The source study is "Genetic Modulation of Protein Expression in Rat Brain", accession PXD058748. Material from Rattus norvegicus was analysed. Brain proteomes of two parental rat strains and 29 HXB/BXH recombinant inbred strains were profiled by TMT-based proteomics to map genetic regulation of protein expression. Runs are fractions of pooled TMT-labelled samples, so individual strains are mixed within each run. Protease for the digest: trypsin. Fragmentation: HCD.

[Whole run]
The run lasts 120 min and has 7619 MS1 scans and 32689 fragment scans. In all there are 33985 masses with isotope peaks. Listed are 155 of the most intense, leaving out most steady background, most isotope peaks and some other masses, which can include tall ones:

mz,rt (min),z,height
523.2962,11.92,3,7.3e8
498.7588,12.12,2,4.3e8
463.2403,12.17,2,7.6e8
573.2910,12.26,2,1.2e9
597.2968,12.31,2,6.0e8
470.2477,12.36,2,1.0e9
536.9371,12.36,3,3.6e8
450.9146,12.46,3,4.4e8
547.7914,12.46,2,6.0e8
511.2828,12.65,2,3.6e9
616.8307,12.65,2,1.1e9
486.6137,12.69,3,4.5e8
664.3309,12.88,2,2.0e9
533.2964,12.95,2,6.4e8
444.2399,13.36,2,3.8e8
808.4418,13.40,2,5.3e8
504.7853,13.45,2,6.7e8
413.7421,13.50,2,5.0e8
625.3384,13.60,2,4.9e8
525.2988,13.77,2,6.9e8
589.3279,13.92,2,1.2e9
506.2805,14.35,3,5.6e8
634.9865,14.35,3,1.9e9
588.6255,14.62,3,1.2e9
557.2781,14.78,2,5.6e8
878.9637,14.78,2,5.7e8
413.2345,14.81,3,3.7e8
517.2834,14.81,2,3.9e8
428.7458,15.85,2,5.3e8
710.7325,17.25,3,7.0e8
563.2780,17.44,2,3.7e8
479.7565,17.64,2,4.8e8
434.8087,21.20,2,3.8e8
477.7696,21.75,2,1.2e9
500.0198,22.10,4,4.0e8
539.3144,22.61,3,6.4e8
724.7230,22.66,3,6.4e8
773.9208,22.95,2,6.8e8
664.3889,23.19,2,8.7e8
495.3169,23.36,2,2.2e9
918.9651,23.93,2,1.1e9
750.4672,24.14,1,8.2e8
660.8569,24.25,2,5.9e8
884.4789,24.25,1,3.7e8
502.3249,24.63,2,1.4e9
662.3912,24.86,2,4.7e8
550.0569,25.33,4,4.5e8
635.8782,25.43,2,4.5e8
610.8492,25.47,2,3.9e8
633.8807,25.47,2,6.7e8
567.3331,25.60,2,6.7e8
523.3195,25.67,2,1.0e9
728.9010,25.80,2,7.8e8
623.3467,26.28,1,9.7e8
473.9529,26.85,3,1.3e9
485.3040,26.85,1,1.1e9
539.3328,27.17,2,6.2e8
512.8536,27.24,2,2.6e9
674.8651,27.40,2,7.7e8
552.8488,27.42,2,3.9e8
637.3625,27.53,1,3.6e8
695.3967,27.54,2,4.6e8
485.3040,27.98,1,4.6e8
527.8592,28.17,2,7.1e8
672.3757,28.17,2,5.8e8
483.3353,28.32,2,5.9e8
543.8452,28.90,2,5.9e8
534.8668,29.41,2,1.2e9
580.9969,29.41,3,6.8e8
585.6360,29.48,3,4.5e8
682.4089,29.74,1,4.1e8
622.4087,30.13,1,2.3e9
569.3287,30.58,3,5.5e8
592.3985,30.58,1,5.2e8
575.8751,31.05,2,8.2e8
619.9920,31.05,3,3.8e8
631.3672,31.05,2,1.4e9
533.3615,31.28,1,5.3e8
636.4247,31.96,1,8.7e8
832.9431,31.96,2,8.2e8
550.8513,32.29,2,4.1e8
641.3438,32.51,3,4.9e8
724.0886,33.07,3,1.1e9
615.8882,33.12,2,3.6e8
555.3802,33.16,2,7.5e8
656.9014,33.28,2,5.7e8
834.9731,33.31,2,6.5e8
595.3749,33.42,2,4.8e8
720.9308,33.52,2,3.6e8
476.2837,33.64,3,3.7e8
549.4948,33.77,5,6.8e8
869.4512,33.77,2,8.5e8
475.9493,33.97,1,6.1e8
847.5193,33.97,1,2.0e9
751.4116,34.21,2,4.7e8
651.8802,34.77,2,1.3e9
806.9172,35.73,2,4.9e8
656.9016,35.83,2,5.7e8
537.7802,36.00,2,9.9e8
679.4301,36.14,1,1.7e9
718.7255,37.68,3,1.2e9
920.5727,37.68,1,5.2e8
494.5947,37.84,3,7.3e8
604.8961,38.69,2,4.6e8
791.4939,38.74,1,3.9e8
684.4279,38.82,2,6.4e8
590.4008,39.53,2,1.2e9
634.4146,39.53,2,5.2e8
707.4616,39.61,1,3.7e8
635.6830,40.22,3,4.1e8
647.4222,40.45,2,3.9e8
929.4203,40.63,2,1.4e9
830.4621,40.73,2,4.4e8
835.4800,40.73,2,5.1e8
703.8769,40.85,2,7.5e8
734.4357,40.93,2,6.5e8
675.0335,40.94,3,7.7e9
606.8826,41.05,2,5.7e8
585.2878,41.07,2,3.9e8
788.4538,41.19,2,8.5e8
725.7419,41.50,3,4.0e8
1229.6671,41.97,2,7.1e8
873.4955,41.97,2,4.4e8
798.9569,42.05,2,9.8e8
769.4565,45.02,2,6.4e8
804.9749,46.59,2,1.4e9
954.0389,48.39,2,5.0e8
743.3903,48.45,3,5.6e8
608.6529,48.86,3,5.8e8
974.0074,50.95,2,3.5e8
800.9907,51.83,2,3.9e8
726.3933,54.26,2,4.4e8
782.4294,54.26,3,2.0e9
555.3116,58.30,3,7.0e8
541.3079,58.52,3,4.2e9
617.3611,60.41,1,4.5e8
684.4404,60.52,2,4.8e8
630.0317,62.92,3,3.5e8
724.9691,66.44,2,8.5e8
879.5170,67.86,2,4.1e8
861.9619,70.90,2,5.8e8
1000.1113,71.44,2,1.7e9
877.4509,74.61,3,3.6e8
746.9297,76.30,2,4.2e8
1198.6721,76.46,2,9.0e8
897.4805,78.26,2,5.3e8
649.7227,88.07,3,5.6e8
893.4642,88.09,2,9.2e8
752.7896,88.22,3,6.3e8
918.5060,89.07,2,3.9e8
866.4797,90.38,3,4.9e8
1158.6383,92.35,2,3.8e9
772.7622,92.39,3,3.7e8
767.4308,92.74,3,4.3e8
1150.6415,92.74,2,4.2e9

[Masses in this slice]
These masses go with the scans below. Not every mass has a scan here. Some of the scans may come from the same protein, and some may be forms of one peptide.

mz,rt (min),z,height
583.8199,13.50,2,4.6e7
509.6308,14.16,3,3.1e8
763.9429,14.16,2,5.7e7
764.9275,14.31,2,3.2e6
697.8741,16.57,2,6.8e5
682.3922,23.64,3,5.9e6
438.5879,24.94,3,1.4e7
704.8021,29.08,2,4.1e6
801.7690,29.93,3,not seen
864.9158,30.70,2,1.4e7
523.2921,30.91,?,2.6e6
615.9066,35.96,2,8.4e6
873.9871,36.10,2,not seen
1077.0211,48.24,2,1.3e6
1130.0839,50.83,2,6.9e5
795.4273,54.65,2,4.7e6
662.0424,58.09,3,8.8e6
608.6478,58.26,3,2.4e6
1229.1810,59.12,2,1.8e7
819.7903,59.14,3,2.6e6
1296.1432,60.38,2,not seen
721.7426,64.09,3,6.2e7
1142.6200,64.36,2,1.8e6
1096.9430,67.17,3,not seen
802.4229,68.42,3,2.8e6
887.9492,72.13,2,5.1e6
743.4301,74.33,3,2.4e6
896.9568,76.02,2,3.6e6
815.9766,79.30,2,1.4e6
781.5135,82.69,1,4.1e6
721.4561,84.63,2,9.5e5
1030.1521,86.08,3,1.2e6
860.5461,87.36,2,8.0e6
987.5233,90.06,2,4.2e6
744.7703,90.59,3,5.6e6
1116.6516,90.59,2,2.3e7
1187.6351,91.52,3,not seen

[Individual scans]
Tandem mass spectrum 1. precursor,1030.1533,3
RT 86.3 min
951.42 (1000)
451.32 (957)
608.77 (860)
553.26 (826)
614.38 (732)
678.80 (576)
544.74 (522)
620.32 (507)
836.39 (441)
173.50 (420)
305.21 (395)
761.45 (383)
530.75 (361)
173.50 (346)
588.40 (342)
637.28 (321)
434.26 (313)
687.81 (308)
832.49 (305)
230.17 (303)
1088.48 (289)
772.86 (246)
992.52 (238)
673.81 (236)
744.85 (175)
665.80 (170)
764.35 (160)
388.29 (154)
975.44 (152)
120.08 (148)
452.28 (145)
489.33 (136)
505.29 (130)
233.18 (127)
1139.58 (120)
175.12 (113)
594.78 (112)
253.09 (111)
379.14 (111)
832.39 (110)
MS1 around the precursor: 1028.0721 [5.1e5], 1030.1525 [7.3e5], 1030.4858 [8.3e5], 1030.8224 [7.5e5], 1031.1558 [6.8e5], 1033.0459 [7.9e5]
First choice: (+304.21)-EADTDDHQGTLGFEEFC(+57.02)AFYK(+304.21)
How sure: 99%
Source protein: Phosphoinositide phospholipase C (Plch2, A0A8I6GLE1)
Peak assignments: b6 = 951.42; y1 = 451.32; b8^2+ = 608.77; y2 = 614.38; b10-H2O^2+ = 678.80; b7^2+ = 544.74; b3 = 620.32; b5 = 836.39; intact tag = 305.21; y3 = 761.45; b9^2+ = 637.28; b1 = 434.26; b10^2+ = 687.81; y4 = 832.49; b7 = 1088.48; b12^2+ = 772.86; y5 = 992.52; b12-NH3^2+ = 764.35; b15^2+ = 975.44; immonium F = 120.08; b2 = 505.29; y6 = 1139.58; int(DH) = 253.09; int(FC(+57.02)A) = 379.14

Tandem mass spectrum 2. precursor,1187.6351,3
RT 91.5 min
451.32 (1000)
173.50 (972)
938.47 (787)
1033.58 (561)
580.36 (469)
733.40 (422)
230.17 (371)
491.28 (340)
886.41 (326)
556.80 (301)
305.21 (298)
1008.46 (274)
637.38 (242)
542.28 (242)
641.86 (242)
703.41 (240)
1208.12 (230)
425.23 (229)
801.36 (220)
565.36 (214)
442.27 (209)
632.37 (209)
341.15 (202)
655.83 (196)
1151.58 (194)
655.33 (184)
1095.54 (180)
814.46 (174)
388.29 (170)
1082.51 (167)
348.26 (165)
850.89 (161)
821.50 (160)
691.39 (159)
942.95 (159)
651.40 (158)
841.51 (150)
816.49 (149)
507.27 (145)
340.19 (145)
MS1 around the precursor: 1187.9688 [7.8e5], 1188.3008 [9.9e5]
First choice: (+304.21)-ADLEPESFRPNLSDPSELLLPDQIEK(+304.21)
How sure: 90%
Source protein: Oxidation resistance protein 1 (Oxr1, A0A8I6A1T7)
Peak assignments: y1 = 451.32; b14^2+ = 938.47; y6 = 1033.58; y2 = 580.36; b4 = 733.40; b2 = 491.28; intact tag = 305.21; b19^2+ = 1208.12; int(PDQ) = 341.15; b18^2+ = 1151.58; a1 = 348.26; y4 = 821.50; int(LEP) = 340.19
Probably co-isolated: (+304.21)-GAQAAIVVYDITNEESFSR [z=2] - b4 = 632.37; b5 = 703.41; b6 = 816.49; y9 = 1082.51

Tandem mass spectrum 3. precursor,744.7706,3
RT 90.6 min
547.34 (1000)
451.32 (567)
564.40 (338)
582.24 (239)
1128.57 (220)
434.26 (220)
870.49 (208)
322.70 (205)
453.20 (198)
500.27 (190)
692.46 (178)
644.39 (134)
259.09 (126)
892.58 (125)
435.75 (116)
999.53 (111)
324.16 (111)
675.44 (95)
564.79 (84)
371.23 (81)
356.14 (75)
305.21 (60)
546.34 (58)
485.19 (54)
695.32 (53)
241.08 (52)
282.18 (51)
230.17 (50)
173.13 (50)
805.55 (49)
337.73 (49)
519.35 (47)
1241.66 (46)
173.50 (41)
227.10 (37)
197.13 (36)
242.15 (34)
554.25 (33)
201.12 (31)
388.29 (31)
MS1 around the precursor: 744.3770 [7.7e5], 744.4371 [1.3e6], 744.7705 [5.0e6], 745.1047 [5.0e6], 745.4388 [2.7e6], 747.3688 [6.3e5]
First choice: (+304.21)-ELPPEEELVSLQLK(+304.21)
How sure: 99%
Source protein: Neuroligin-2 (Nlgn2, Q62888)
Peak assignments: b2 = 547.34; y1 = 451.32; y2 = 564.40; int(PPEEE) = 582.24; b7 = 1128.57; b1 = 434.26; b5 = 870.49; int(PPEE) = 453.20; y3 = 692.46; b3 = 644.39; int(EE) = 259.09; y5 = 892.58; b6 = 999.53; int(PPE) = 324.16; y3-NH3 = 675.44; int(PEE) = 356.14; intact tag = 305.21; int(PEEE) = 485.19; int(PPEEEL) = 695.32; int(EE-H2O) = 241.08; int(SL-CO) = 173.13; y4 = 805.55; a2 = 519.35; b8 = 1241.66; int(PE) = 227.10; int(LQ) = 242.15; int(SL) = 201.12

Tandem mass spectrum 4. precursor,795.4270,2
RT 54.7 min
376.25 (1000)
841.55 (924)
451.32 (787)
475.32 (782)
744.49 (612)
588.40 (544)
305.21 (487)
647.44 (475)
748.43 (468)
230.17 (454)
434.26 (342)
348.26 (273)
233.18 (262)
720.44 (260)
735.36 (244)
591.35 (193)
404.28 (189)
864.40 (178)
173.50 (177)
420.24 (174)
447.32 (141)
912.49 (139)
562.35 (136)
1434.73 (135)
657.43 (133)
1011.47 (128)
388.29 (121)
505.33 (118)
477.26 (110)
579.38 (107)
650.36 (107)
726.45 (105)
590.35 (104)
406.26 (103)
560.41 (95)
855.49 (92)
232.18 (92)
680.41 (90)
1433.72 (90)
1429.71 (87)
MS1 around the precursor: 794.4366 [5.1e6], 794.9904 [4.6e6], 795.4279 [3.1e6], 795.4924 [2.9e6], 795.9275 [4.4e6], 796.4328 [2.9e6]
First choice: (+304.21)-EWDEFQK(+304.21)
How sure: 99%
Source protein: Zinc finger protein 830 (Znf830, Q3MHS2)
Peak assignments: y1 = 451.32; intact tag = 305.21; b1 = 434.26; b3 = 735.36; b4 = 864.40; y2-NH3 = 562.35; b5 = 1011.47; y2 = 579.38; y3 = 726.45; a1 = 406.26; y4 = 855.49
Probably co-isolated: (+304.21)-AVLC(+57.02)PPPVK(+304.21) [z=2] - b2 = 475.32; b3 = 588.40; y3 = 647.44; y4 = 744.49; b4 = 748.43; y5 = 841.55

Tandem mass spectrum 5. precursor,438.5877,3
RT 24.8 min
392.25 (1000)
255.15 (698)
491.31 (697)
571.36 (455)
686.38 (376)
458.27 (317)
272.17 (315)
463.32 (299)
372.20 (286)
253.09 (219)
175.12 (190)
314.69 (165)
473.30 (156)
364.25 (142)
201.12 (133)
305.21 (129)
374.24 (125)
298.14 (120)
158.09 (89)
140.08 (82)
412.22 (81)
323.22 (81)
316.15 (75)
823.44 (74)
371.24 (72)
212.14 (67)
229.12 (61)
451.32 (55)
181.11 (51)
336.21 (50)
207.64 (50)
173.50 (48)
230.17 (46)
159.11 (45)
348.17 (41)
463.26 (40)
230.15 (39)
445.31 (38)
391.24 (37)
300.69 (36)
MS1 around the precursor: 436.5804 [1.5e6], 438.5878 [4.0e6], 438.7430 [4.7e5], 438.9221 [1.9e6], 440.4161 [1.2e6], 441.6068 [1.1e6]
First choice: (+304.21)-SVHDLSVPR
How sure: 99%
Source protein: Mitochondrial carnitine/acylcarnitine carrier protein (Slc25a20, P97521)
Peak assignments: b1 = 392.25; y2-NH3 = 255.15; b2 = 491.31; y5 = 571.36; y6 = 686.38; y4 = 458.27; y2 = 272.17; a2 = 463.32; b4^2+ = 372.20; int(HD) = 253.09; y1 = 175.12; b3^2+ = 314.69; b2-H2O = 473.30; a1 = 364.25; int(LS) = 201.12; intact tag = 305.21; int(DLS-H2O) = 298.14; y1-NH3 = 158.09; y7^2+ = 412.22; int(DLS) = 316.15; y7 = 823.44; y3 = 371.24; int(DL) = 229.12; b6-H2O^2+ = 463.26

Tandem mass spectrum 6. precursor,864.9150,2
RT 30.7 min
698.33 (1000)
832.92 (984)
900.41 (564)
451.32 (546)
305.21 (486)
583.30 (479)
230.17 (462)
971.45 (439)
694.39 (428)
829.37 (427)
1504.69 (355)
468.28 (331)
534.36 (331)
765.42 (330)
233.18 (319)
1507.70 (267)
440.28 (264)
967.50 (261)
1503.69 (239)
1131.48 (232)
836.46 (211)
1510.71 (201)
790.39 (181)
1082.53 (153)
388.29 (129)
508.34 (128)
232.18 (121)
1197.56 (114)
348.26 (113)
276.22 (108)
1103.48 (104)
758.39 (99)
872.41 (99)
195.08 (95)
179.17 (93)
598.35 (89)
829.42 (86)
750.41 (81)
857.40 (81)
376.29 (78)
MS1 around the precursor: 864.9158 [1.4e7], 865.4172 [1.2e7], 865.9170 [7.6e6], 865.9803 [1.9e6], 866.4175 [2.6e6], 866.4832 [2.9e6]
First choice: (+304.21)-YDDMAAC(+57.02)M(+15.99)K(+304.21)
How sure: 99%
Source protein: 14-3-3 protein zeta/delta (Ywhaz, P63102)
Peak assignments: b3 = 698.33; prec-CH4SO^2+ = 832.92; b5 = 900.41; y1 = 451.32; intact tag = 305.21; b2 = 583.30; b6 = 971.45; y3-CH4SO = 694.39; b4 = 829.37; b1 = 468.28; y2-CH4SO = 534.36; y4-CH4SO = 765.42; a1 = 440.28; y6-CH4SO = 967.50; b7 = 1131.48; y5-CH4SO = 836.46; y7-CH4SO = 1082.53; y8-CH4SO = 1197.56; a7 = 1103.48; y3 = 758.39; a5 = 872.41; y2 = 598.35; y4 = 829.42

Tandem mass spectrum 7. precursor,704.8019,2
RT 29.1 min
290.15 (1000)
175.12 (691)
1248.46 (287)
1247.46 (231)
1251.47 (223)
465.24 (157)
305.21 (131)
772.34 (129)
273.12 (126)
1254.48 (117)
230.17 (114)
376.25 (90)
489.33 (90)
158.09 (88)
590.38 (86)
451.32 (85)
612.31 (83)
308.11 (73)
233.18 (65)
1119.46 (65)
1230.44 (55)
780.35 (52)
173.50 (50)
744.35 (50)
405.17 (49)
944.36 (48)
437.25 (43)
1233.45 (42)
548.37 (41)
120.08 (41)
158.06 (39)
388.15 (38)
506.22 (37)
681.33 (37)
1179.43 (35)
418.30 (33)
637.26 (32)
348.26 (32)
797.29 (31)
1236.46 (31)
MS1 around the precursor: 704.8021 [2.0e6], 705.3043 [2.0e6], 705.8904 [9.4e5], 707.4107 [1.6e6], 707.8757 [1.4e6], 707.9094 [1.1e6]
First choice: (+304.21)-C(+57.02)FC(+57.02)MTDDR
How sure: 99%
Source protein: Ankyrin-3 (Ank3, O70511)
Peak assignments: y2 = 290.15; y1 = 175.12; b1 = 465.24; intact tag = 305.21; b3 = 772.34; y2-NH3 = 273.12; y1-NH3 = 158.09; b2 = 612.31; int(FC(+57.02)) = 308.11; b6 = 1119.46; a3 = 744.35; y3 = 405.17; y7 = 944.36; a1 = 437.25; immonium F = 120.08; y3-NH3 = 388.15; y4 = 506.22; y5 = 637.26; y6 = 797.29

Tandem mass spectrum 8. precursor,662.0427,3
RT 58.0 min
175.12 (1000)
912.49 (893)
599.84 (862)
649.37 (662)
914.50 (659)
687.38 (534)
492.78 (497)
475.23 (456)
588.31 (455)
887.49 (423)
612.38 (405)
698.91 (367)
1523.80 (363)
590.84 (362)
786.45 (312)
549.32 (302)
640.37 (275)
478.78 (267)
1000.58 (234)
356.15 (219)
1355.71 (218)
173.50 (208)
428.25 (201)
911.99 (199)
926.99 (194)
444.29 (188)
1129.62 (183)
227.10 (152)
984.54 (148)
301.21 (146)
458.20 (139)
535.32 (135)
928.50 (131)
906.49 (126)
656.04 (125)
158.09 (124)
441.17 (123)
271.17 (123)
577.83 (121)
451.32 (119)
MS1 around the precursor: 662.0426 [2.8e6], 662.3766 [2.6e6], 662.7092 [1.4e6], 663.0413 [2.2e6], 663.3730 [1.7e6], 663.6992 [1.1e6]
First choice: (+304.21)-RPAPEELTVVLGQDR
How sure: 99%
Source protein: Coagulation factor XII (F12, D3ZTE0)
Peak assignments: y1 = 175.12; b8^2+ = 599.84; b9^2+ = 649.37; y6 = 687.38; b6^2+ = 492.78; y4 = 475.23; y5 = 588.31; y8 = 887.49; b3-NH3 = 612.38; b10^2+ = 698.91; y14 = 1523.80; b8-H2O^2+ = 590.84; y7 = 786.45; b7^2+ = 549.32; b9-H2O^2+ = 640.37; y9 = 1000.58; int(PEE) = 356.15; y12 = 1355.71; b5^2+ = 428.25; y10 = 1129.62; int(PE) = 227.10; b6 = 984.54; y4-NH3 = 458.20; prec-H2O^3+ = 656.04; y1-NH3 = 158.09; b2-NH3^2+ = 271.17

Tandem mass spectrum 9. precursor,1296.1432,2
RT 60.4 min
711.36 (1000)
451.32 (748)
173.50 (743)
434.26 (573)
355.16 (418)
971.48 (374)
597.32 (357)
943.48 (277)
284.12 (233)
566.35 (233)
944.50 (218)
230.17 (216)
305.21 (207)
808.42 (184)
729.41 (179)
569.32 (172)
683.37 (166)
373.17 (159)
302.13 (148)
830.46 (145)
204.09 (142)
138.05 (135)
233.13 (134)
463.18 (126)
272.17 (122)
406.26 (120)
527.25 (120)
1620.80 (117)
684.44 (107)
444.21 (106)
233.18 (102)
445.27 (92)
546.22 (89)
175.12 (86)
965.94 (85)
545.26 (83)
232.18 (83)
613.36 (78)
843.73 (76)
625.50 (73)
First choice: (+304.21)-EYNPYPYSDTINTYDK(+304.21)
How sure: 99%
Source protein: Cytoplasmic linker associated protein 1 (Clasp1, F1LNQ9)
Peak assignments: b3 = 711.36; y1 = 451.32; b1 = 434.26; b5 = 971.48; b2 = 597.32; a5 = 943.48; y2 = 566.35; y5 = 944.50; intact tag = 305.21; b4 = 808.42; y3 = 729.41; a2 = 569.32; a3 = 683.37; y4 = 830.46; int(PYSD) = 463.18; a1 = 406.26; y11 = 1620.80; int(DTIN) = 444.21

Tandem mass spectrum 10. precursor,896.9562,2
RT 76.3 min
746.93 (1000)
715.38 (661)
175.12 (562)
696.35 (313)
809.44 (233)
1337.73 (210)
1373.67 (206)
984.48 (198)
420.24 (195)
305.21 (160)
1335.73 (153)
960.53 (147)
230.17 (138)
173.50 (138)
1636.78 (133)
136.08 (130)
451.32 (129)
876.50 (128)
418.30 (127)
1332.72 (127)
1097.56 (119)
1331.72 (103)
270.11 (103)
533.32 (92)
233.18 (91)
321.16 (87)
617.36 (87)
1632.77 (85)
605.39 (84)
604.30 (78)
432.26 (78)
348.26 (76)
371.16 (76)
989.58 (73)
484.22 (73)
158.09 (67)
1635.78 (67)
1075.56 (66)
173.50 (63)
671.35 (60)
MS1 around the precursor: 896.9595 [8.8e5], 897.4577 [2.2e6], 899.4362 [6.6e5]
First choice: (+304.21)-DFELPGDTLYYR
How sure: 90%
Source protein: Zinc finger ZZ-type and EF-hand domain containing 1 (Zzef1, D3ZG78)
Peak assignments: y5 = 715.38; y1 = 175.12; b3 = 696.35; b4 = 809.44; y11 = 1373.67; y8 = 984.48; b1 = 420.24; intact tag = 305.21; immonium Y = 136.08; y9 = 1097.56; int(PGD) = 270.11; y2-NH3 = 321.16; int(PGDT) = 371.16; y3-NH3 = 484.22; y1-NH3 = 158.09

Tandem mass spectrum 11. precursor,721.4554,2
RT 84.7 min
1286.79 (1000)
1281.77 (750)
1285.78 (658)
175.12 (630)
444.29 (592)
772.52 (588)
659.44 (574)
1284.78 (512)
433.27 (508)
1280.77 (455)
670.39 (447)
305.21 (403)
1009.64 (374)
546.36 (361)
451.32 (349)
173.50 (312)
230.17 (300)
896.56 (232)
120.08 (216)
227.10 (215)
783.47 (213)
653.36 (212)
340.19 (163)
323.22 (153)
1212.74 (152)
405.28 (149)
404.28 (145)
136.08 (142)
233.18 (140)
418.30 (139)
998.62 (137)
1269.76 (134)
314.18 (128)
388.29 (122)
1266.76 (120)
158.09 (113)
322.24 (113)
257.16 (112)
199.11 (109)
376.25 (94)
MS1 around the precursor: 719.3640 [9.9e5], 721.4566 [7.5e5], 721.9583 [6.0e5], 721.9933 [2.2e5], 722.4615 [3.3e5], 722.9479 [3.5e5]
First choice: (+304.21)-QLLLPELGVR
How sure: 99%
Source protein: Adenylyltransferase and sulfurtransferase MOCS3 (Mocs3, A0ABK0L1R3)
Peak assignments: y1 = 175.12; y4 = 444.29; b4 = 772.52; b3 = 659.44; b1 = 433.27; y6 = 670.39; intact tag = 305.21; y9 = 1009.64; b2 = 546.36; y8 = 896.56; int(PE) = 227.10; y7 = 783.47; y6-NH3 = 653.36; int(LPE) = 340.19; a1 = 405.28; b6 = 998.62; y3-NH3 = 314.18; y1-NH3 = 158.09; y2-NH3 = 257.16; int(PE-CO) = 199.11

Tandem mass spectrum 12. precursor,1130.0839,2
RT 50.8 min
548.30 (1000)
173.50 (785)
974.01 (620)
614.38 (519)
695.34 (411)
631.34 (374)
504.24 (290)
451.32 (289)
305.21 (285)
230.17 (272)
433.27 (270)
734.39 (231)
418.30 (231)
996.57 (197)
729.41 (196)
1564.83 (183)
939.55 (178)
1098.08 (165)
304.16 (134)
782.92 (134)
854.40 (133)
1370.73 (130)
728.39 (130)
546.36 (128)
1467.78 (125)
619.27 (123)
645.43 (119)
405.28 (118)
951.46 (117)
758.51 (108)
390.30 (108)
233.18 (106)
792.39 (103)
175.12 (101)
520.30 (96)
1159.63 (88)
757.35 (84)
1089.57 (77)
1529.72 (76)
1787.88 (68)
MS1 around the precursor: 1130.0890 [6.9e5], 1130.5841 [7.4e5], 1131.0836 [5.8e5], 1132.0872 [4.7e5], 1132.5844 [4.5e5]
First choice: (+304.21)-QDM(+15.99)PPPGGYGPIDYK(+304.21)
How sure: 99%
Source protein: NADH dehydrogenase [ubiquinone] 1 alpha subcomplex subunit 13 (Yjefn3, A0ABK0LD16)
Peak assignments: b2 = 548.30; y2 = 614.38; b3 = 695.34; b3-CH4SO = 631.34; y1 = 451.32; intact tag = 305.21; b1 = 433.27; y11^2+ = 734.39; y6 = 996.57; y3 = 729.41; y12 = 1564.83; y5 = 939.55; prec-CH4SO^2+ = 1098.08; y12^2+ = 782.92; y10 = 1370.73; b4-CH4SO = 728.39; y11 = 1467.78; a1 = 405.28; b4 = 792.39; a2 = 520.30; y7 = 1159.63

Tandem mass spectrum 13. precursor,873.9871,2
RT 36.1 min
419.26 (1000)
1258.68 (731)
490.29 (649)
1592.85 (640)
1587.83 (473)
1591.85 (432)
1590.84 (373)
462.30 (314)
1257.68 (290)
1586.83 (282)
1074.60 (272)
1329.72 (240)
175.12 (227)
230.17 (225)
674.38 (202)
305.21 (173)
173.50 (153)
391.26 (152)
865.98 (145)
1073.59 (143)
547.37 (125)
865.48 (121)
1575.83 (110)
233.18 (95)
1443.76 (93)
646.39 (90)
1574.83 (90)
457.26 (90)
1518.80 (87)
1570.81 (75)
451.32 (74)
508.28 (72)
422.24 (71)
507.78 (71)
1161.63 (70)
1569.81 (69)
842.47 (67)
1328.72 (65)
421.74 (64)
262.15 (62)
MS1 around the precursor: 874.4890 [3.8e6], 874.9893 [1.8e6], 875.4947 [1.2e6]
First choice: (+304.21)-NAPSPAATSSLAISR
How sure: 99%
Source protein: L-2-hydroxyglutarate dehydrogenase, mitochondrial (L2hgdh, D3ZVS2)
Peak assignments: b1 = 419.26; b2 = 490.29; a2 = 462.30; y13 = 1257.68; y1 = 175.12; b4 = 674.38; intact tag = 305.21; a1 = 391.26; prec-NH3^2+ iso1 = 865.98; y11 = 1073.59; prec-NH3^2+ = 865.48; y6 = 646.39; b6 = 842.47; y14 = 1328.72; y2 = 262.15

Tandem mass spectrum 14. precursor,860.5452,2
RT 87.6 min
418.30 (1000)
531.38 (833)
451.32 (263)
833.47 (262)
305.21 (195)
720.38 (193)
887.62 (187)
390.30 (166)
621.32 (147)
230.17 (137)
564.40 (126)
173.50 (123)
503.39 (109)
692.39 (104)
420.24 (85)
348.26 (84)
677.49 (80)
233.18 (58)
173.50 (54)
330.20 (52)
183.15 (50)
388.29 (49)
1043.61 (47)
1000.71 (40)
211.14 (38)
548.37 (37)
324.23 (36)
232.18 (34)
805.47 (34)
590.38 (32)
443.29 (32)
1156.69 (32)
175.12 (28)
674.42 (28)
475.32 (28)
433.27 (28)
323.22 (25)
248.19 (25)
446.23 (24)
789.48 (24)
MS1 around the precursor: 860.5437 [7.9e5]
First choice: (+304.21)-DSNVLPIIIK(+304.21)
How sure: 99%
Source protein: Translation initiation factor IF-2, mitochondrial (Mtif2, A0ABZ3NN93)
Peak assignments: y1 = 451.32; b5 = 833.47; intact tag = 305.21; b4 = 720.38; y5 = 887.62; b3 = 621.32; y2 = 564.40; a4 = 692.39; b1 = 420.24; y3 = 677.49; b7 = 1043.61; y6 = 1000.71; int(LPI) = 324.23; a5 = 805.47; b8 = 1156.69

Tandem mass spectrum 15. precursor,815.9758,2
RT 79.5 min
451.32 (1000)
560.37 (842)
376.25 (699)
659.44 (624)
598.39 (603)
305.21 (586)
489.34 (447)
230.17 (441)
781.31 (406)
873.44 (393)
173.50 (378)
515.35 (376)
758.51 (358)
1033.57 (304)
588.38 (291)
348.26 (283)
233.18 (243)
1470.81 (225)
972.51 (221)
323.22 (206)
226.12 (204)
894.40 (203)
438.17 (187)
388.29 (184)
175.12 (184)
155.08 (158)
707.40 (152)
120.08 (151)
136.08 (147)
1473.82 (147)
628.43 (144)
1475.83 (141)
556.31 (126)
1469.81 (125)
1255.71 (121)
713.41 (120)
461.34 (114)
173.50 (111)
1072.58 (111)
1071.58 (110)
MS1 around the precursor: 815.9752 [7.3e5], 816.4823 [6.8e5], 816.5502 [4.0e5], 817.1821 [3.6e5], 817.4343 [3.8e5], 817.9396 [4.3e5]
First choice: (+304.21)-ALAVVC(+57.02)DFK(+304.21)
How sure: 99%
Source protein: Serine/threonine-protein kinase MRCK alpha (Cdc42bpa, O54874)
Peak assignments: y1 = 451.32; b3 = 560.37; b1 = 376.25; b4 = 659.44; y2 = 598.39; intact tag = 305.21; b2 = 489.34; y4 = 873.44; b5 = 758.51; b7 = 1033.57; a1 = 348.26; y5 = 972.51; immonium F = 120.08; y8 = 1255.71; y3 = 713.41; a2 = 461.34; y6 iso1 = 1072.58; y6 = 1071.58

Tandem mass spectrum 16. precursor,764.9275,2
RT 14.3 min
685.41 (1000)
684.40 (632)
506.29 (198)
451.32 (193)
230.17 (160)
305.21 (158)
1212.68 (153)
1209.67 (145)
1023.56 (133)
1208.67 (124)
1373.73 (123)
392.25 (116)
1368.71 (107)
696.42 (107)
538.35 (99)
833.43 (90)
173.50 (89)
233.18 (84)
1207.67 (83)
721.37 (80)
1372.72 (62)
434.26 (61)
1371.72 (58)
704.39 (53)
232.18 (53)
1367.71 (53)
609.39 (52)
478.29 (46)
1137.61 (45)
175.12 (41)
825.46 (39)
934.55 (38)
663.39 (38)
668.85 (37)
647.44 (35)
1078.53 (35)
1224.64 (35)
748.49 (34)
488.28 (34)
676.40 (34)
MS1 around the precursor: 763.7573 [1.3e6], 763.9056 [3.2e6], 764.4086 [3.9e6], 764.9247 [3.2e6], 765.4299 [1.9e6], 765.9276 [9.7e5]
First choice: (+304.21)-SNPTESASK(+304.21)
How sure: 99%
Source protein: Motile sperm domain-containing protein 2 (Mospd2, A0A0G2K8D1)
Peak assignments: b2 = 506.29; y1 = 451.32; intact tag = 305.21; y7 = 1023.56; b1 = 392.25; y4 = 696.42; y2 = 538.35; b5 = 833.43; b4 = 704.39; y3 = 609.39; a2 = 478.29; y8 = 1137.61; y5 = 825.46; b8 = 1078.53; b2-H2O = 488.28; a4 = 676.40

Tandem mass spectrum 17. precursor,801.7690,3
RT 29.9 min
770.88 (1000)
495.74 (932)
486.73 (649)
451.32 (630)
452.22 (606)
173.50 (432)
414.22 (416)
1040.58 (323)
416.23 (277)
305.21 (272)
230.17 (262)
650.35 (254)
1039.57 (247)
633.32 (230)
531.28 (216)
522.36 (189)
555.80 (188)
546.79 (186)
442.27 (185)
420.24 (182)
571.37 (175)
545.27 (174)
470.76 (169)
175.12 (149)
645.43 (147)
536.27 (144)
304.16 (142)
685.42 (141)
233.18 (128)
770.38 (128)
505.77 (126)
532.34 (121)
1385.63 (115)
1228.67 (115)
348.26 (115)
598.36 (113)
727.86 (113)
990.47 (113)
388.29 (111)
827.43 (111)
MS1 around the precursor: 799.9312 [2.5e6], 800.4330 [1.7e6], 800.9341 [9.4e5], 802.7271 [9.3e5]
First choice: (+304.21)-HGAGAEISTVHPEQYAK(+304.21)
How sure: 90%
Source protein: Phosphatidylinositol 5-phosphate 4-kinase type-2 gamma (Pip4k2c, A6HQT5)
Peak assignments: y1 = 451.32; b6^2+ = 414.22; intact tag = 305.21; y6 = 1039.57; y2 = 522.36; b9-H2O^2+ = 555.80; b1 = 442.27; b7^2+ = 470.76; y3 = 685.42; b6 = 827.43

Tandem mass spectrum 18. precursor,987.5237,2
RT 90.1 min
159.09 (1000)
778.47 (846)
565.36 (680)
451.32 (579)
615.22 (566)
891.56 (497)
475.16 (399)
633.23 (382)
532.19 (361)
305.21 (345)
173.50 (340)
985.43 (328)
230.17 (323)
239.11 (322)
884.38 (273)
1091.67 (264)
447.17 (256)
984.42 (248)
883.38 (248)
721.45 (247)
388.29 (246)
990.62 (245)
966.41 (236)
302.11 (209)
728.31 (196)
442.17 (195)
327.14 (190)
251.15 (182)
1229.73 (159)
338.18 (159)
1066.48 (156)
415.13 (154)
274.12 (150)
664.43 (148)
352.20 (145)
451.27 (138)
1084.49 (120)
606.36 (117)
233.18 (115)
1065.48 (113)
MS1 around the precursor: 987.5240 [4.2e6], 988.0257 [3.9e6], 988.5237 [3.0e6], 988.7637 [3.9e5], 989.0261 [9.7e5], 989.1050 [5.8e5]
First choice: (+42.01)-MDWGTLHTVIGGVNK(+304.21)
How sure: 99%
Source protein: Gap junction protein (Gjb6, A6KHB2)
Peak assignments: immonium W = 159.09; y5 = 778.47; y2 = 565.36; y1 = 451.32; b5-H2O = 615.22; y6 = 891.56; b3 = 475.16; b5 = 633.23; b4 = 532.19; intact tag = 305.21; int(HT) = 239.11; b7 iso1 = 884.38; y8 = 1091.67; a3 = 447.17; b8 = 984.42; b7 = 883.38; y4 = 721.45; y7 = 990.62; b8-H2O = 966.41; int(DW) = 302.11; b6-H2O = 728.31; int(LH) = 251.15; int(HTV) = 338.18; int(DW-CO) = 274.12; y3 = 664.43; int(TLH) = 352.20; int(LHTV) = 451.27; b9-H2O = 1065.48

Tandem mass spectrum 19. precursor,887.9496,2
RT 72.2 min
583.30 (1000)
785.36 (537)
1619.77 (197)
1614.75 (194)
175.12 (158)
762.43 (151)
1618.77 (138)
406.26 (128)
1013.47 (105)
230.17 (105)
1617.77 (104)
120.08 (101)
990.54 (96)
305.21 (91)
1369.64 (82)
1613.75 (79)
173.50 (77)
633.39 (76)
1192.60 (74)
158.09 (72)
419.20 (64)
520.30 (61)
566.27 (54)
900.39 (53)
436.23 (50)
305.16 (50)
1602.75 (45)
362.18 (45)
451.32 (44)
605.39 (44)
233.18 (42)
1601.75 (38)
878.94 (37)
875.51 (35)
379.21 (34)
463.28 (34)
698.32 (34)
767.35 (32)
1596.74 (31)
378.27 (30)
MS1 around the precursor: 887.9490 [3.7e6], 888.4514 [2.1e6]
First choice: (+304.21)-TGGLEIDSDFGGFR
How sure: 99%
Source protein: Apoptosis-inducing factor 1, mitochondrial (Aifm1, Q9JM53)
Peak assignments: y5 = 583.30; y7 = 785.36; y1 = 175.12; b5 = 762.43; b1 = 406.26; y9 = 1013.47; immonium F = 120.08; b7 = 990.54; intact tag = 305.21; y13 = 1369.64; b4 = 633.39; b9 = 1192.60; y1-NH3 = 158.09; y4-NH3 = 419.20; b3 = 520.30; y5-NH3 = 566.27; y8 = 900.39; y4 = 436.23; y2-NH3 = 305.16; y3-NH3 = 362.18; a4 = 605.39; prec-H2O^2+ = 878.94; b6 = 875.51; y3 = 379.21; b2 = 463.28; y6 = 698.32; y7-H2O = 767.35; a1 = 378.27

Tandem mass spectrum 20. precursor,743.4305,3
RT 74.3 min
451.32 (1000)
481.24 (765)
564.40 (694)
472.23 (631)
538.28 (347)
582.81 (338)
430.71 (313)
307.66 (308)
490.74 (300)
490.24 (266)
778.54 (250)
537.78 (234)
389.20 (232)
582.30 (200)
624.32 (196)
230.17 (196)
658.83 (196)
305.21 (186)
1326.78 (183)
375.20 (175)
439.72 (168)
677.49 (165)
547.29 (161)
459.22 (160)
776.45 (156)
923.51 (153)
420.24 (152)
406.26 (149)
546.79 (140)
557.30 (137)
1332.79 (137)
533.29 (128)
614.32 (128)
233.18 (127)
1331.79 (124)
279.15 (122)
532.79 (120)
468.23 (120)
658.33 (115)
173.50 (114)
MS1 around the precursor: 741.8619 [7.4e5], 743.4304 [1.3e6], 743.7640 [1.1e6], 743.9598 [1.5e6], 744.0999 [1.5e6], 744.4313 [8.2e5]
First choice: (+304.21)-DHGYTTLATSVTLLK(+304.21)
How sure: 99%
Source protein: SWI/SNF-related matrix-associated actin-dependent regulator of chromatin subfamily B member 1 (Smarcb1, A0ABK0KYM1)
Peak assignments: y1 = 451.32; b6-H2O^2+ = 481.24; y2 = 564.40; b5-H2O^2+ = 430.71; b3^2+ = 307.66; b6^2+ iso1 = 490.74; b6^2+ = 490.24; y4 = 778.54; b7-H2O^2+ = 537.78; b4^2+ = 389.20; b8^2+ = 582.30; intact tag = 305.21; b5^2+ = 439.72; y3 = 677.49; b7^2+ iso1 = 547.29; b1 = 420.24; b7^2+ = 546.79; b2 = 557.30; b3 = 614.32; b2^2+ = 279.15

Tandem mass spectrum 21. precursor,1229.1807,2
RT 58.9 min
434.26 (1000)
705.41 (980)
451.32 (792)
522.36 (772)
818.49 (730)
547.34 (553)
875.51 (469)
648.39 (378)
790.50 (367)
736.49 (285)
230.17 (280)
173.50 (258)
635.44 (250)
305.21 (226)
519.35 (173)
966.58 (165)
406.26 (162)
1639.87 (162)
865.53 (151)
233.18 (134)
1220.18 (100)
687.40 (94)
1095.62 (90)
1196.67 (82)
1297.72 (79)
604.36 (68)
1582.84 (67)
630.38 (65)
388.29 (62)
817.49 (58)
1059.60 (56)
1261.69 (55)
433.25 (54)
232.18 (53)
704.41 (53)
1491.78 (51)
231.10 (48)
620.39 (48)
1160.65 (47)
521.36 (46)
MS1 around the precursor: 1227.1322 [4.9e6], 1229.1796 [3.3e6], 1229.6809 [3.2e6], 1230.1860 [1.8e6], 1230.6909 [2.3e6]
First choice: (+304.21)-EITGIGPSTTTETETIAK(+304.21)
How sure: 99%
Source protein: Vacuolar protein sorting-associated protein 26A (Vps26a, Q6AY86)
Peak assignments: b1 = 434.26; b4 = 705.41; y1 = 451.32; y2 = 522.36; b5 = 818.49; b2 = 547.34; b6 = 875.51; b3 = 648.39; a5 = 790.50; y4 = 736.49; y3 = 635.44; intact tag = 305.21; a2 = 519.35; y6 = 966.58; a1 = 406.26; y13 = 1639.87; y5 = 865.53; prec-H2O^2+ = 1220.18; b4-H2O = 687.40; y7 = 1095.62; y8 = 1196.67; y9 = 1297.72; y12 = 1582.84; b3-H2O = 630.38; b8 = 1059.60; b10 = 1261.69; b12 = 1491.78; int(TE) = 231.10; a3 = 620.39; b9 = 1160.65

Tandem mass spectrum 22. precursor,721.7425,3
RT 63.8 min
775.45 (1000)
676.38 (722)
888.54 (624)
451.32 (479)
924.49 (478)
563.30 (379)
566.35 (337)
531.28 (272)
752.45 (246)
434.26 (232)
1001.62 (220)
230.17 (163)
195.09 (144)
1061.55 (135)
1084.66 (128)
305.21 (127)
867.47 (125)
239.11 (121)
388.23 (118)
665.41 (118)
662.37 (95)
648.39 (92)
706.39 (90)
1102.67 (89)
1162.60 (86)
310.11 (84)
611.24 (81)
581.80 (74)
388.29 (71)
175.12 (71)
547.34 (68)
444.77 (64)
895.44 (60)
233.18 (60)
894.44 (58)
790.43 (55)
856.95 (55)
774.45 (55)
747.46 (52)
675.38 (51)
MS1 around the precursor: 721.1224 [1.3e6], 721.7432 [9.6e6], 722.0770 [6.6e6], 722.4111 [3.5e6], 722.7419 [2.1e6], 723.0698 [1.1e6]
First choice: (+304.21)-EEIVLLTHGDSVDK(+304.21)
How sure: 99%
Source protein: GMP synthase [glutamine-hydrolyzing] (Gmps, Q4V7C6)
Peak assignments: b4 = 775.45; b3 = 676.38; b5 = 888.54; y1 = 451.32; y6 = 924.49; b2 = 563.30; y2 = 566.35; y7^2+ = 531.28; y4 = 752.45; b1 = 434.26; b6 = 1001.62; int(HG) = 195.09; y7 = 1061.55; b7-H2O = 1084.66; intact tag = 305.21; y5 = 867.47; int(TH) = 239.11; y3 = 665.41; a3 = 648.39; b10^2+ = 706.39; b7 = 1102.67; y8 = 1162.60; int(HGD) = 310.11; y8^2+ = 581.80; b12-H2O^2+ = 790.43; b13^2+ = 856.95; a4 = 747.46

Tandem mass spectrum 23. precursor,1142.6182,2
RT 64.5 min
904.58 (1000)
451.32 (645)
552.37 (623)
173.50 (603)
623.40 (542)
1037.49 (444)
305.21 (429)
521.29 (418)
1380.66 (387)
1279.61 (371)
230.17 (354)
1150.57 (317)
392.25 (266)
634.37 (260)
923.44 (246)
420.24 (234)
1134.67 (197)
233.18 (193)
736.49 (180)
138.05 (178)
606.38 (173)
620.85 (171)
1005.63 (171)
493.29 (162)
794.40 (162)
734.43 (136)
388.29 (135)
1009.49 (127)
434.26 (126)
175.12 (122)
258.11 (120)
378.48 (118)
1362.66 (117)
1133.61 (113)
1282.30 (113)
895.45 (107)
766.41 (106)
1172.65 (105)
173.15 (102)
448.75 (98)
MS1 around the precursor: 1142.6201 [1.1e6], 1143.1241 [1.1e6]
First choice: (+304.21)-SELC(+57.02)ENLETPALATK(+304.21)
How sure: 99%
Source protein: Metabotropic glutamate receptor 4 (Grm4, P31423)
Peak assignments: y6 = 904.58; y1 = 451.32; y2 = 552.37; y3 = 623.40; b6 = 1037.49; intact tag = 305.21; b2 = 521.29; b9 = 1380.66; b8 = 1279.61; b7 = 1150.57; b1 = 392.25; b3 = 634.37; b5 = 923.44; y8 = 1134.67; y4 = 736.49; a3 = 606.38; y7 = 1005.63; a2 = 493.29; b4 = 794.40; a6 = 1009.49; b9-H2O = 1362.66; prec-H2O^2+ = 1133.61; a5 = 895.45; a4 = 766.41

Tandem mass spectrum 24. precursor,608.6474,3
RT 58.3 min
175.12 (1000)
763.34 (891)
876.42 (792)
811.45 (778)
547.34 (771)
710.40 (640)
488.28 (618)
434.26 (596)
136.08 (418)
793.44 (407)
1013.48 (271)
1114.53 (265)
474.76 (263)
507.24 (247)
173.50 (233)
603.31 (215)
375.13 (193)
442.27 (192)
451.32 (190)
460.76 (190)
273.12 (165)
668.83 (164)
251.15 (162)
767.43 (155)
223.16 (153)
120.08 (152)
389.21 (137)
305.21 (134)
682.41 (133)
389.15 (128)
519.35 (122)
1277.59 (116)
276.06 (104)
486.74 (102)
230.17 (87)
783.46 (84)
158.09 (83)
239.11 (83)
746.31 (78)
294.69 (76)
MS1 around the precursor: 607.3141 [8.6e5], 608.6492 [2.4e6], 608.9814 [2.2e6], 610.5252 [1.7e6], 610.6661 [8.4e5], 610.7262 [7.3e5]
First choice: (+304.21)-ELYTHLC(+57.02)DVVDR
How sure: 99%
Source protein: Zinc finger ZZ-type and EF-hand domain containing 1 (Zzef1, D3ZG78)
Peak assignments: y1 = 175.12; y6 = 763.34; y7 = 876.42; b4 = 811.45; b2 = 547.34; b3 = 710.40; y4 = 488.28; b1 = 434.26; immonium Y = 136.08; b4-H2O = 793.44; y8 = 1013.48; y9 = 1114.53; b5^2+ = 474.76; y8^2+ = 507.24; y5 = 603.31; int(C(+57.02)DV) = 375.13; y2-NH3 = 273.12; b8^2+ = 668.83; int(HL) = 251.15; int(HL-CO) = 223.16; y3 = 389.21; intact tag = 305.21; a3 = 682.41; int(LC(+57.02)D) = 389.15; a2 = 519.35; y10 = 1277.59; int(C(+57.02)D) = 276.06; a4 = 783.46; y1-NH3 = 158.09; int(TH) = 239.11; y6-NH3 = 746.31

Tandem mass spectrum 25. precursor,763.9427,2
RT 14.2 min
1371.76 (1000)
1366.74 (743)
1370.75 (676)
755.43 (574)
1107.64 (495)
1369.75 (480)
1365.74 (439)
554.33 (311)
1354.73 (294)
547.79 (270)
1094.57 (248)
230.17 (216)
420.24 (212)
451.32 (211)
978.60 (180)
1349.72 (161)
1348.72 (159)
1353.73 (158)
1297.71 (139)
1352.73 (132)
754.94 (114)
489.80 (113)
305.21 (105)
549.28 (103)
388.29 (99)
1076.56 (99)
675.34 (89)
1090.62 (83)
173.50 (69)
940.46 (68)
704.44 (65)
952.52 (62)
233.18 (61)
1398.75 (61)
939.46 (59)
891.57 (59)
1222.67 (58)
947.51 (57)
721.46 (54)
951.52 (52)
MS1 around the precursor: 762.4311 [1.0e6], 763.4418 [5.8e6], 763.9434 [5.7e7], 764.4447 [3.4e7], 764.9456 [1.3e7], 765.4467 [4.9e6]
First choice: (+304.21)-DESGLNRK(+304.21)
How sure: 99%
Source protein: Septin-4 (Septin4, A0A096MJN4) (or a close relative)
Peak assignments: prec-NH3^2+ = 755.43; y7 = 1107.64; y7^2+ = 554.33; b1 = 420.24; y1 = 451.32; y6 = 978.60; prec-H2O^2+ = 754.94; y6^2+ = 489.80; intact tag = 305.21; b2 = 549.28; b7 = 1076.56; y7-NH3 = 1090.62; y3-NH3 = 704.44; y5 = 891.57; y3 = 721.46

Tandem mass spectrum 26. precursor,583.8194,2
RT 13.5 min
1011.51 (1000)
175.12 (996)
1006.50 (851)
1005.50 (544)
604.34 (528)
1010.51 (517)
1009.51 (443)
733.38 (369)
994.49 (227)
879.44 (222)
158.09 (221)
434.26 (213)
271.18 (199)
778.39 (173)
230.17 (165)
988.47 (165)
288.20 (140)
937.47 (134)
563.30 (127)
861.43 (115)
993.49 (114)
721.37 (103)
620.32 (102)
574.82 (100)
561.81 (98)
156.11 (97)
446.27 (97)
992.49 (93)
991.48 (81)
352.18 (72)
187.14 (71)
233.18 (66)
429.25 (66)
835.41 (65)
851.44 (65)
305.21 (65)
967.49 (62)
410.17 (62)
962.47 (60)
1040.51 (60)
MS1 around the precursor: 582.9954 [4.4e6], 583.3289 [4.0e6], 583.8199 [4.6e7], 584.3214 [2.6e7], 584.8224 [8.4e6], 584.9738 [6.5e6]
First choice: (+304.21)-EEGTGTLR
How sure: 99%
Source protein: Talin 2 (Tln2, D3ZA84)
Peak assignments: y1 = 175.12; y6 = 604.34; y7 = 733.38; b6 = 879.44; y1-NH3 = 158.09; b1 = 434.26; y2-NH3 = 271.18; b5 = 778.39; y2 = 288.20; b2 = 563.30; b6-H2O = 861.43; b4 = 721.37; b3 = 620.32; prec-H2O^2+ = 574.82; y4 = 446.27; y4-NH3 = 429.25; a6 = 851.44; intact tag = 305.21

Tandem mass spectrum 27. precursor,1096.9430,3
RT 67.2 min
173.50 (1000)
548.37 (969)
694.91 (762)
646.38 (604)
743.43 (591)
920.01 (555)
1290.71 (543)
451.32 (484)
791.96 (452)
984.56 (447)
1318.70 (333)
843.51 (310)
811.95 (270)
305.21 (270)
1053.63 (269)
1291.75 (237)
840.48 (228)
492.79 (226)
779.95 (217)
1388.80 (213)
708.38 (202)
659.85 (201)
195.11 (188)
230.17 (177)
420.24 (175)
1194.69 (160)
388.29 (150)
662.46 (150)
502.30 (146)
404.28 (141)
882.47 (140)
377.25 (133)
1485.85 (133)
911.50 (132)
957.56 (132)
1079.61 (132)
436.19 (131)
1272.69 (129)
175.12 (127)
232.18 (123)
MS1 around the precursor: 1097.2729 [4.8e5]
First choice: (+304.21)-RVNQSENSVPPPPPPPPPLPPPPPNPIR
How sure: 90%
Source protein: Shootin-1 (Shtn1, A0MZ67)
Peak assignments: y13^2+ = 694.91; y12^2+ = 646.38; y14^2+ = 743.43; a9 = 1290.71; y15^2+ = 791.96; y9 = 984.56; b9 = 1318.70; intact tag = 305.21; y12 = 1291.75; y16^2+ = 840.48; y9^2+ = 492.79; y13 = 1388.80; b10^2+ = 708.38; b9^2+ = 659.85; int(PP) = 195.11; y11 = 1194.69; int(PPPPL) = 502.30; y14 = 1485.85; y1 = 175.12

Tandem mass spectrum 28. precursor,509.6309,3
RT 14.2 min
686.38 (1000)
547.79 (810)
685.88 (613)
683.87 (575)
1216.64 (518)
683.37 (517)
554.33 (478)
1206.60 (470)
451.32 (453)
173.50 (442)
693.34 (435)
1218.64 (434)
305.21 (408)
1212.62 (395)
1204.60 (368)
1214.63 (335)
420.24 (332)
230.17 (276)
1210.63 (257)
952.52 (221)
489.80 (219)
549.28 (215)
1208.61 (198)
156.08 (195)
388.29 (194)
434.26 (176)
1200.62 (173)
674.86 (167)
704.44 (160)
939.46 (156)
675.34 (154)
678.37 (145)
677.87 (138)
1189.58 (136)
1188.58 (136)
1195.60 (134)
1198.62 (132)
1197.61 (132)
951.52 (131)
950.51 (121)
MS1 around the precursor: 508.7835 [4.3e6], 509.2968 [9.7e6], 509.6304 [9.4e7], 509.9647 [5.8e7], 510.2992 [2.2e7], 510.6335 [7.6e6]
The same neutral mass as scan 25, at another charge and at about the same time. The peaks in common include scan 25's b1, b2, y1, y6^2+ and y7^2+.
First choice: (+304.21)-DESGLNRK(+304.21)
How sure: 98%
Source protein: Septin-4 (Septin4, A0A096MJN4) (or a close relative)
Peak assignments: y7^2+ = 554.33; y1 = 451.32; b4 = 693.34; intact tag = 305.21; b1 = 420.24; y6^2+ = 489.80; b2 = 549.28; y3-NH3 = 704.44

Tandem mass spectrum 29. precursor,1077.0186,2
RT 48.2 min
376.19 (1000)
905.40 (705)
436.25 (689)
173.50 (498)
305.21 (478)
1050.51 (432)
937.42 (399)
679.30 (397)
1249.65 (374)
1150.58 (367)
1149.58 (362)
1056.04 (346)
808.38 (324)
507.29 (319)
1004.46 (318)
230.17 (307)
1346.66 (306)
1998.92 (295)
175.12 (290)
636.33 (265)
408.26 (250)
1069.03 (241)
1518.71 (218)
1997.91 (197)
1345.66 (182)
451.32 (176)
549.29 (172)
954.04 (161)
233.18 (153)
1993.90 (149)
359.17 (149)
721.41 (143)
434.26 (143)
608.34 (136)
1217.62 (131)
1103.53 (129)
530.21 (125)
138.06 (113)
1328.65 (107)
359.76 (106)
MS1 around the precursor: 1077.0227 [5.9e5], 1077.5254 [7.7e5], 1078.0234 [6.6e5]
First choice: (+304.21)-MAEGDELVVPETSDNSR
How sure: 99%
Source protein: Serine/threonine-protein kinase MRCK alpha (Cdc42bpa, O54874)
Peak assignments: y3 = 376.19; y8 = 905.40; b1 = 436.25; intact tag = 305.21; b7 = 1050.51; b6 = 937.42; y6 = 679.30; b8 iso1 = 1150.58; b8 = 1149.58; b5 = 808.38; b2 = 507.29; y9 = 1004.46; y1 = 175.12; b3 = 636.33; a1 = 408.26; y12 = 1345.66; y3-NH3 = 359.17; a3 = 608.34; y10 = 1103.53; int(PETSD) = 530.21

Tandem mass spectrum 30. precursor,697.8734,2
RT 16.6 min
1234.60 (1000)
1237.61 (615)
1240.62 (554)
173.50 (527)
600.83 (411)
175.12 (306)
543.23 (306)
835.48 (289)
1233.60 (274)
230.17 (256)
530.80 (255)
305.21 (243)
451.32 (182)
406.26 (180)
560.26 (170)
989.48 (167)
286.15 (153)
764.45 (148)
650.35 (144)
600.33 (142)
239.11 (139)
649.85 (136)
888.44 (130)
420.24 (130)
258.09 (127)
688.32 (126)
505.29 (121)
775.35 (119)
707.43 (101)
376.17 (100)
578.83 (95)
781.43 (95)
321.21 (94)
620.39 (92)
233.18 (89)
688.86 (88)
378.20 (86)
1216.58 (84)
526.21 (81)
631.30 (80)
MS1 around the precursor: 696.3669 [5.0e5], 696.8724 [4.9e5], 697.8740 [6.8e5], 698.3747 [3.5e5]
First choice: (+304.21)-TTLSGAPC(+57.02)QR
How sure: 99%
Source protein: Coagulation factor XII (F12, D3ZTE0)
Peak assignments: y1 = 175.12; y4-NH3 = 543.23; b6 = 835.48; intact tag = 305.21; b1 = 406.26; y4 = 560.26; y9 = 989.48; y2-NH3 = 286.15; b5 = 764.45; y8 = 888.44; y6 = 688.32; y7 = 775.35; b4 = 707.43; b3 = 620.39; prec-H2O^2+ = 688.86; y5 = 631.30

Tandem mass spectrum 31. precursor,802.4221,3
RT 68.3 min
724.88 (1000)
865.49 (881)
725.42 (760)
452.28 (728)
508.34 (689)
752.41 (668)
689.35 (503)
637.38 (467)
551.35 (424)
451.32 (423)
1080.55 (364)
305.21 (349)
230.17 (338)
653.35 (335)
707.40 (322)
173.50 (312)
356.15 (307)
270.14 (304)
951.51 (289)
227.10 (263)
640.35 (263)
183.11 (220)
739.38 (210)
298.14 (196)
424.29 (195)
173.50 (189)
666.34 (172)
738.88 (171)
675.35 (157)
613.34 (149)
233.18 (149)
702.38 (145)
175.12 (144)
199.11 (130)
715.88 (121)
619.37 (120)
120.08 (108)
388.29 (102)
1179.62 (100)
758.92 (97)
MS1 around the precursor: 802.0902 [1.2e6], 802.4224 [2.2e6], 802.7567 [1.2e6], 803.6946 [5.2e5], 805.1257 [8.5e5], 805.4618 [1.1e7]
First choice: (+304.21)-FVSSPEEVM(+15.99)DVIDEGK(+304.21)
How sure: 90%
Source protein: Kinesin heavy chain isoform 5C (Kif5c, P56536)
Peak assignments: y5 = 865.49; b4 = 725.42; b1 = 452.28; y2 = 508.34; y4 = 752.41; y3 = 637.38; b2 = 551.35; y1 = 451.32; b7 = 1080.55; intact tag = 305.21; b4-H2O = 707.40; int(PEE) = 356.15; b6 = 951.51; int(PE) = 227.10; a1 = 424.29; int(PE-CO) = 199.11; y3-H2O = 619.37; immonium F = 120.08; b8 = 1179.62

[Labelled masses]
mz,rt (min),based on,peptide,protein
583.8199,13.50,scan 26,(+304.21)-EEGTGTLR,Tln2
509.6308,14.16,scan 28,(+304.21)-DESGLNRK(+304.21),Septin4 (or a close relative)
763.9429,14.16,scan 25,(+304.21)-DESGLNRK(+304.21),Septin4 (or a close relative)
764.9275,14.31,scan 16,(+304.21)-SNPTESASK(+304.21),Mospd2
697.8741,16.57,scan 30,(+304.21)-TTLSGAPC(+57.02)QR,F12
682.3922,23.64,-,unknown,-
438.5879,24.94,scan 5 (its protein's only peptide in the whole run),(+304.21)-SVHDLSVPR,Slc25a20 (rests on one peptide)
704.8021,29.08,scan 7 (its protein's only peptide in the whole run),(+304.21)-C(+57.02)FC(+57.02)MTDDR,Ank3 (rests on one peptide)
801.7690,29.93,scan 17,(+304.21)-HGAGAEISTVHPEQYAK(+304.21),Pip4k2c
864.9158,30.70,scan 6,(+304.21)-YDDMAAC(+57.02)M(+15.99)K(+304.21),Ywhaz
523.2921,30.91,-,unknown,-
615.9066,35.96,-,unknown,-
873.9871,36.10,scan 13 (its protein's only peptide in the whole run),(+304.21)-NAPSPAATSSLAISR,L2hgdh (rests on one peptide)
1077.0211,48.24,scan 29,(+304.21)-MAEGDELVVPETSDNSR,Cdc42bpa
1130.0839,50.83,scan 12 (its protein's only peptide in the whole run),(+304.21)-QDM(+15.99)PPPGGYGPIDYK(+304.21),Yjefn3 (rests on one peptide)
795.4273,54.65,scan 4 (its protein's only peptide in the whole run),(+304.21)-EWDEFQK(+304.21),Znf830 (rests on one peptide)
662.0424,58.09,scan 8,(+304.21)-RPAPEELTVVLGQDR,F12
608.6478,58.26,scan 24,(+304.21)-ELYTHLC(+57.02)DVVDR,Zzef1
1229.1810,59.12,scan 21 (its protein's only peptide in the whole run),(+304.21)-EITGIGPSTTTETETIAK(+304.21),Vps26a (rests on one peptide)
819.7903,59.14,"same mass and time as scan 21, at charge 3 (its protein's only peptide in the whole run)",(+304.21)-EITGIGPSTTTETETIAK(+304.21),Vps26a (rests on one peptide)
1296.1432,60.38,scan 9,(+304.21)-EYNPYPYSDTINTYDK(+304.21),Clasp1
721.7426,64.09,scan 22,(+304.21)-EEIVLLTHGDSVDK(+304.21),Gmps
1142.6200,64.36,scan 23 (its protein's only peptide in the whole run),(+304.21)-SELC(+57.02)ENLETPALATK(+304.21),Grm4 (rests on one peptide)
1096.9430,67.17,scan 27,(+304.21)-RVNQSENSVPPPPPPPPPLPPPPPNPIR,Shtn1
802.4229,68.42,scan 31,(+304.21)-FVSSPEEVM(+15.99)DVIDEGK(+304.21),Kif5c
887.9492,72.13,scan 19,(+304.21)-TGGLEIDSDFGGFR,Aifm1
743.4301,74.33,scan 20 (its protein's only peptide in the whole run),(+304.21)-DHGYTTLATSVTLLK(+304.21),Smarcb1 (rests on one peptide)
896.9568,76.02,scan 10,(+304.21)-DFELPGDTLYYR,Zzef1
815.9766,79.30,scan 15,(+304.21)-ALAVVC(+57.02)DFK(+304.21),Cdc42bpa
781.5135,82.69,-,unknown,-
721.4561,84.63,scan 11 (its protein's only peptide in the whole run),(+304.21)-QLLLPELGVR,Mocs3 (rests on one peptide)
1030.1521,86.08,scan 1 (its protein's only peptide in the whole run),(+304.21)-EADTDDHQGTLGFEEFC(+57.02)AFYK(+304.21),Plch2 (rests on one peptide)
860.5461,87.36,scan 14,(+304.21)-DSNVLPIIIK(+304.21),Mtif2
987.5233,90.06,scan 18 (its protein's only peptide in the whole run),(+42.01)-MDWGTLHTVIGGVNK(+304.21),Gjb6 (rests on one peptide)
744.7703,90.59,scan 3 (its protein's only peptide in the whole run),(+304.21)-ELPPEEELVSLQLK(+304.21),Nlgn2 (rests on one peptide)
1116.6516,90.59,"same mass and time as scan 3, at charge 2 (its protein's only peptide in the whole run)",(+304.21)-ELPPEEELVSLQLK(+304.21),Nlgn2 (rests on one peptide)
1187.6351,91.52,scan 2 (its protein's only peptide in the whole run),(+304.21)-ADLEPESFRPNLSDPSELLLPDQIEK(+304.21),Oxr1 (rests on one peptide)

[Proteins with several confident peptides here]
- Scans 8 and 30: 2 peptides of Coagulation factor XII (F12, D3ZTE0). These scans cover residues 230-239 and 398-412 of its 595 residues.
- Scans 10 and 24: 2 peptides of Zinc finger ZZ-type and EF-hand domain containing 1 (Zzef1, D3ZG78). These scans cover residues 829-840 and 2771-2782 of its 2965 residues.
- Scans 15 and 29: 2 peptides of Serine/threonine-protein kinase MRCK alpha (Cdc42bpa, O54874). These scans cover residues 1104-1112 and 1515-1531 of its 1732 residues.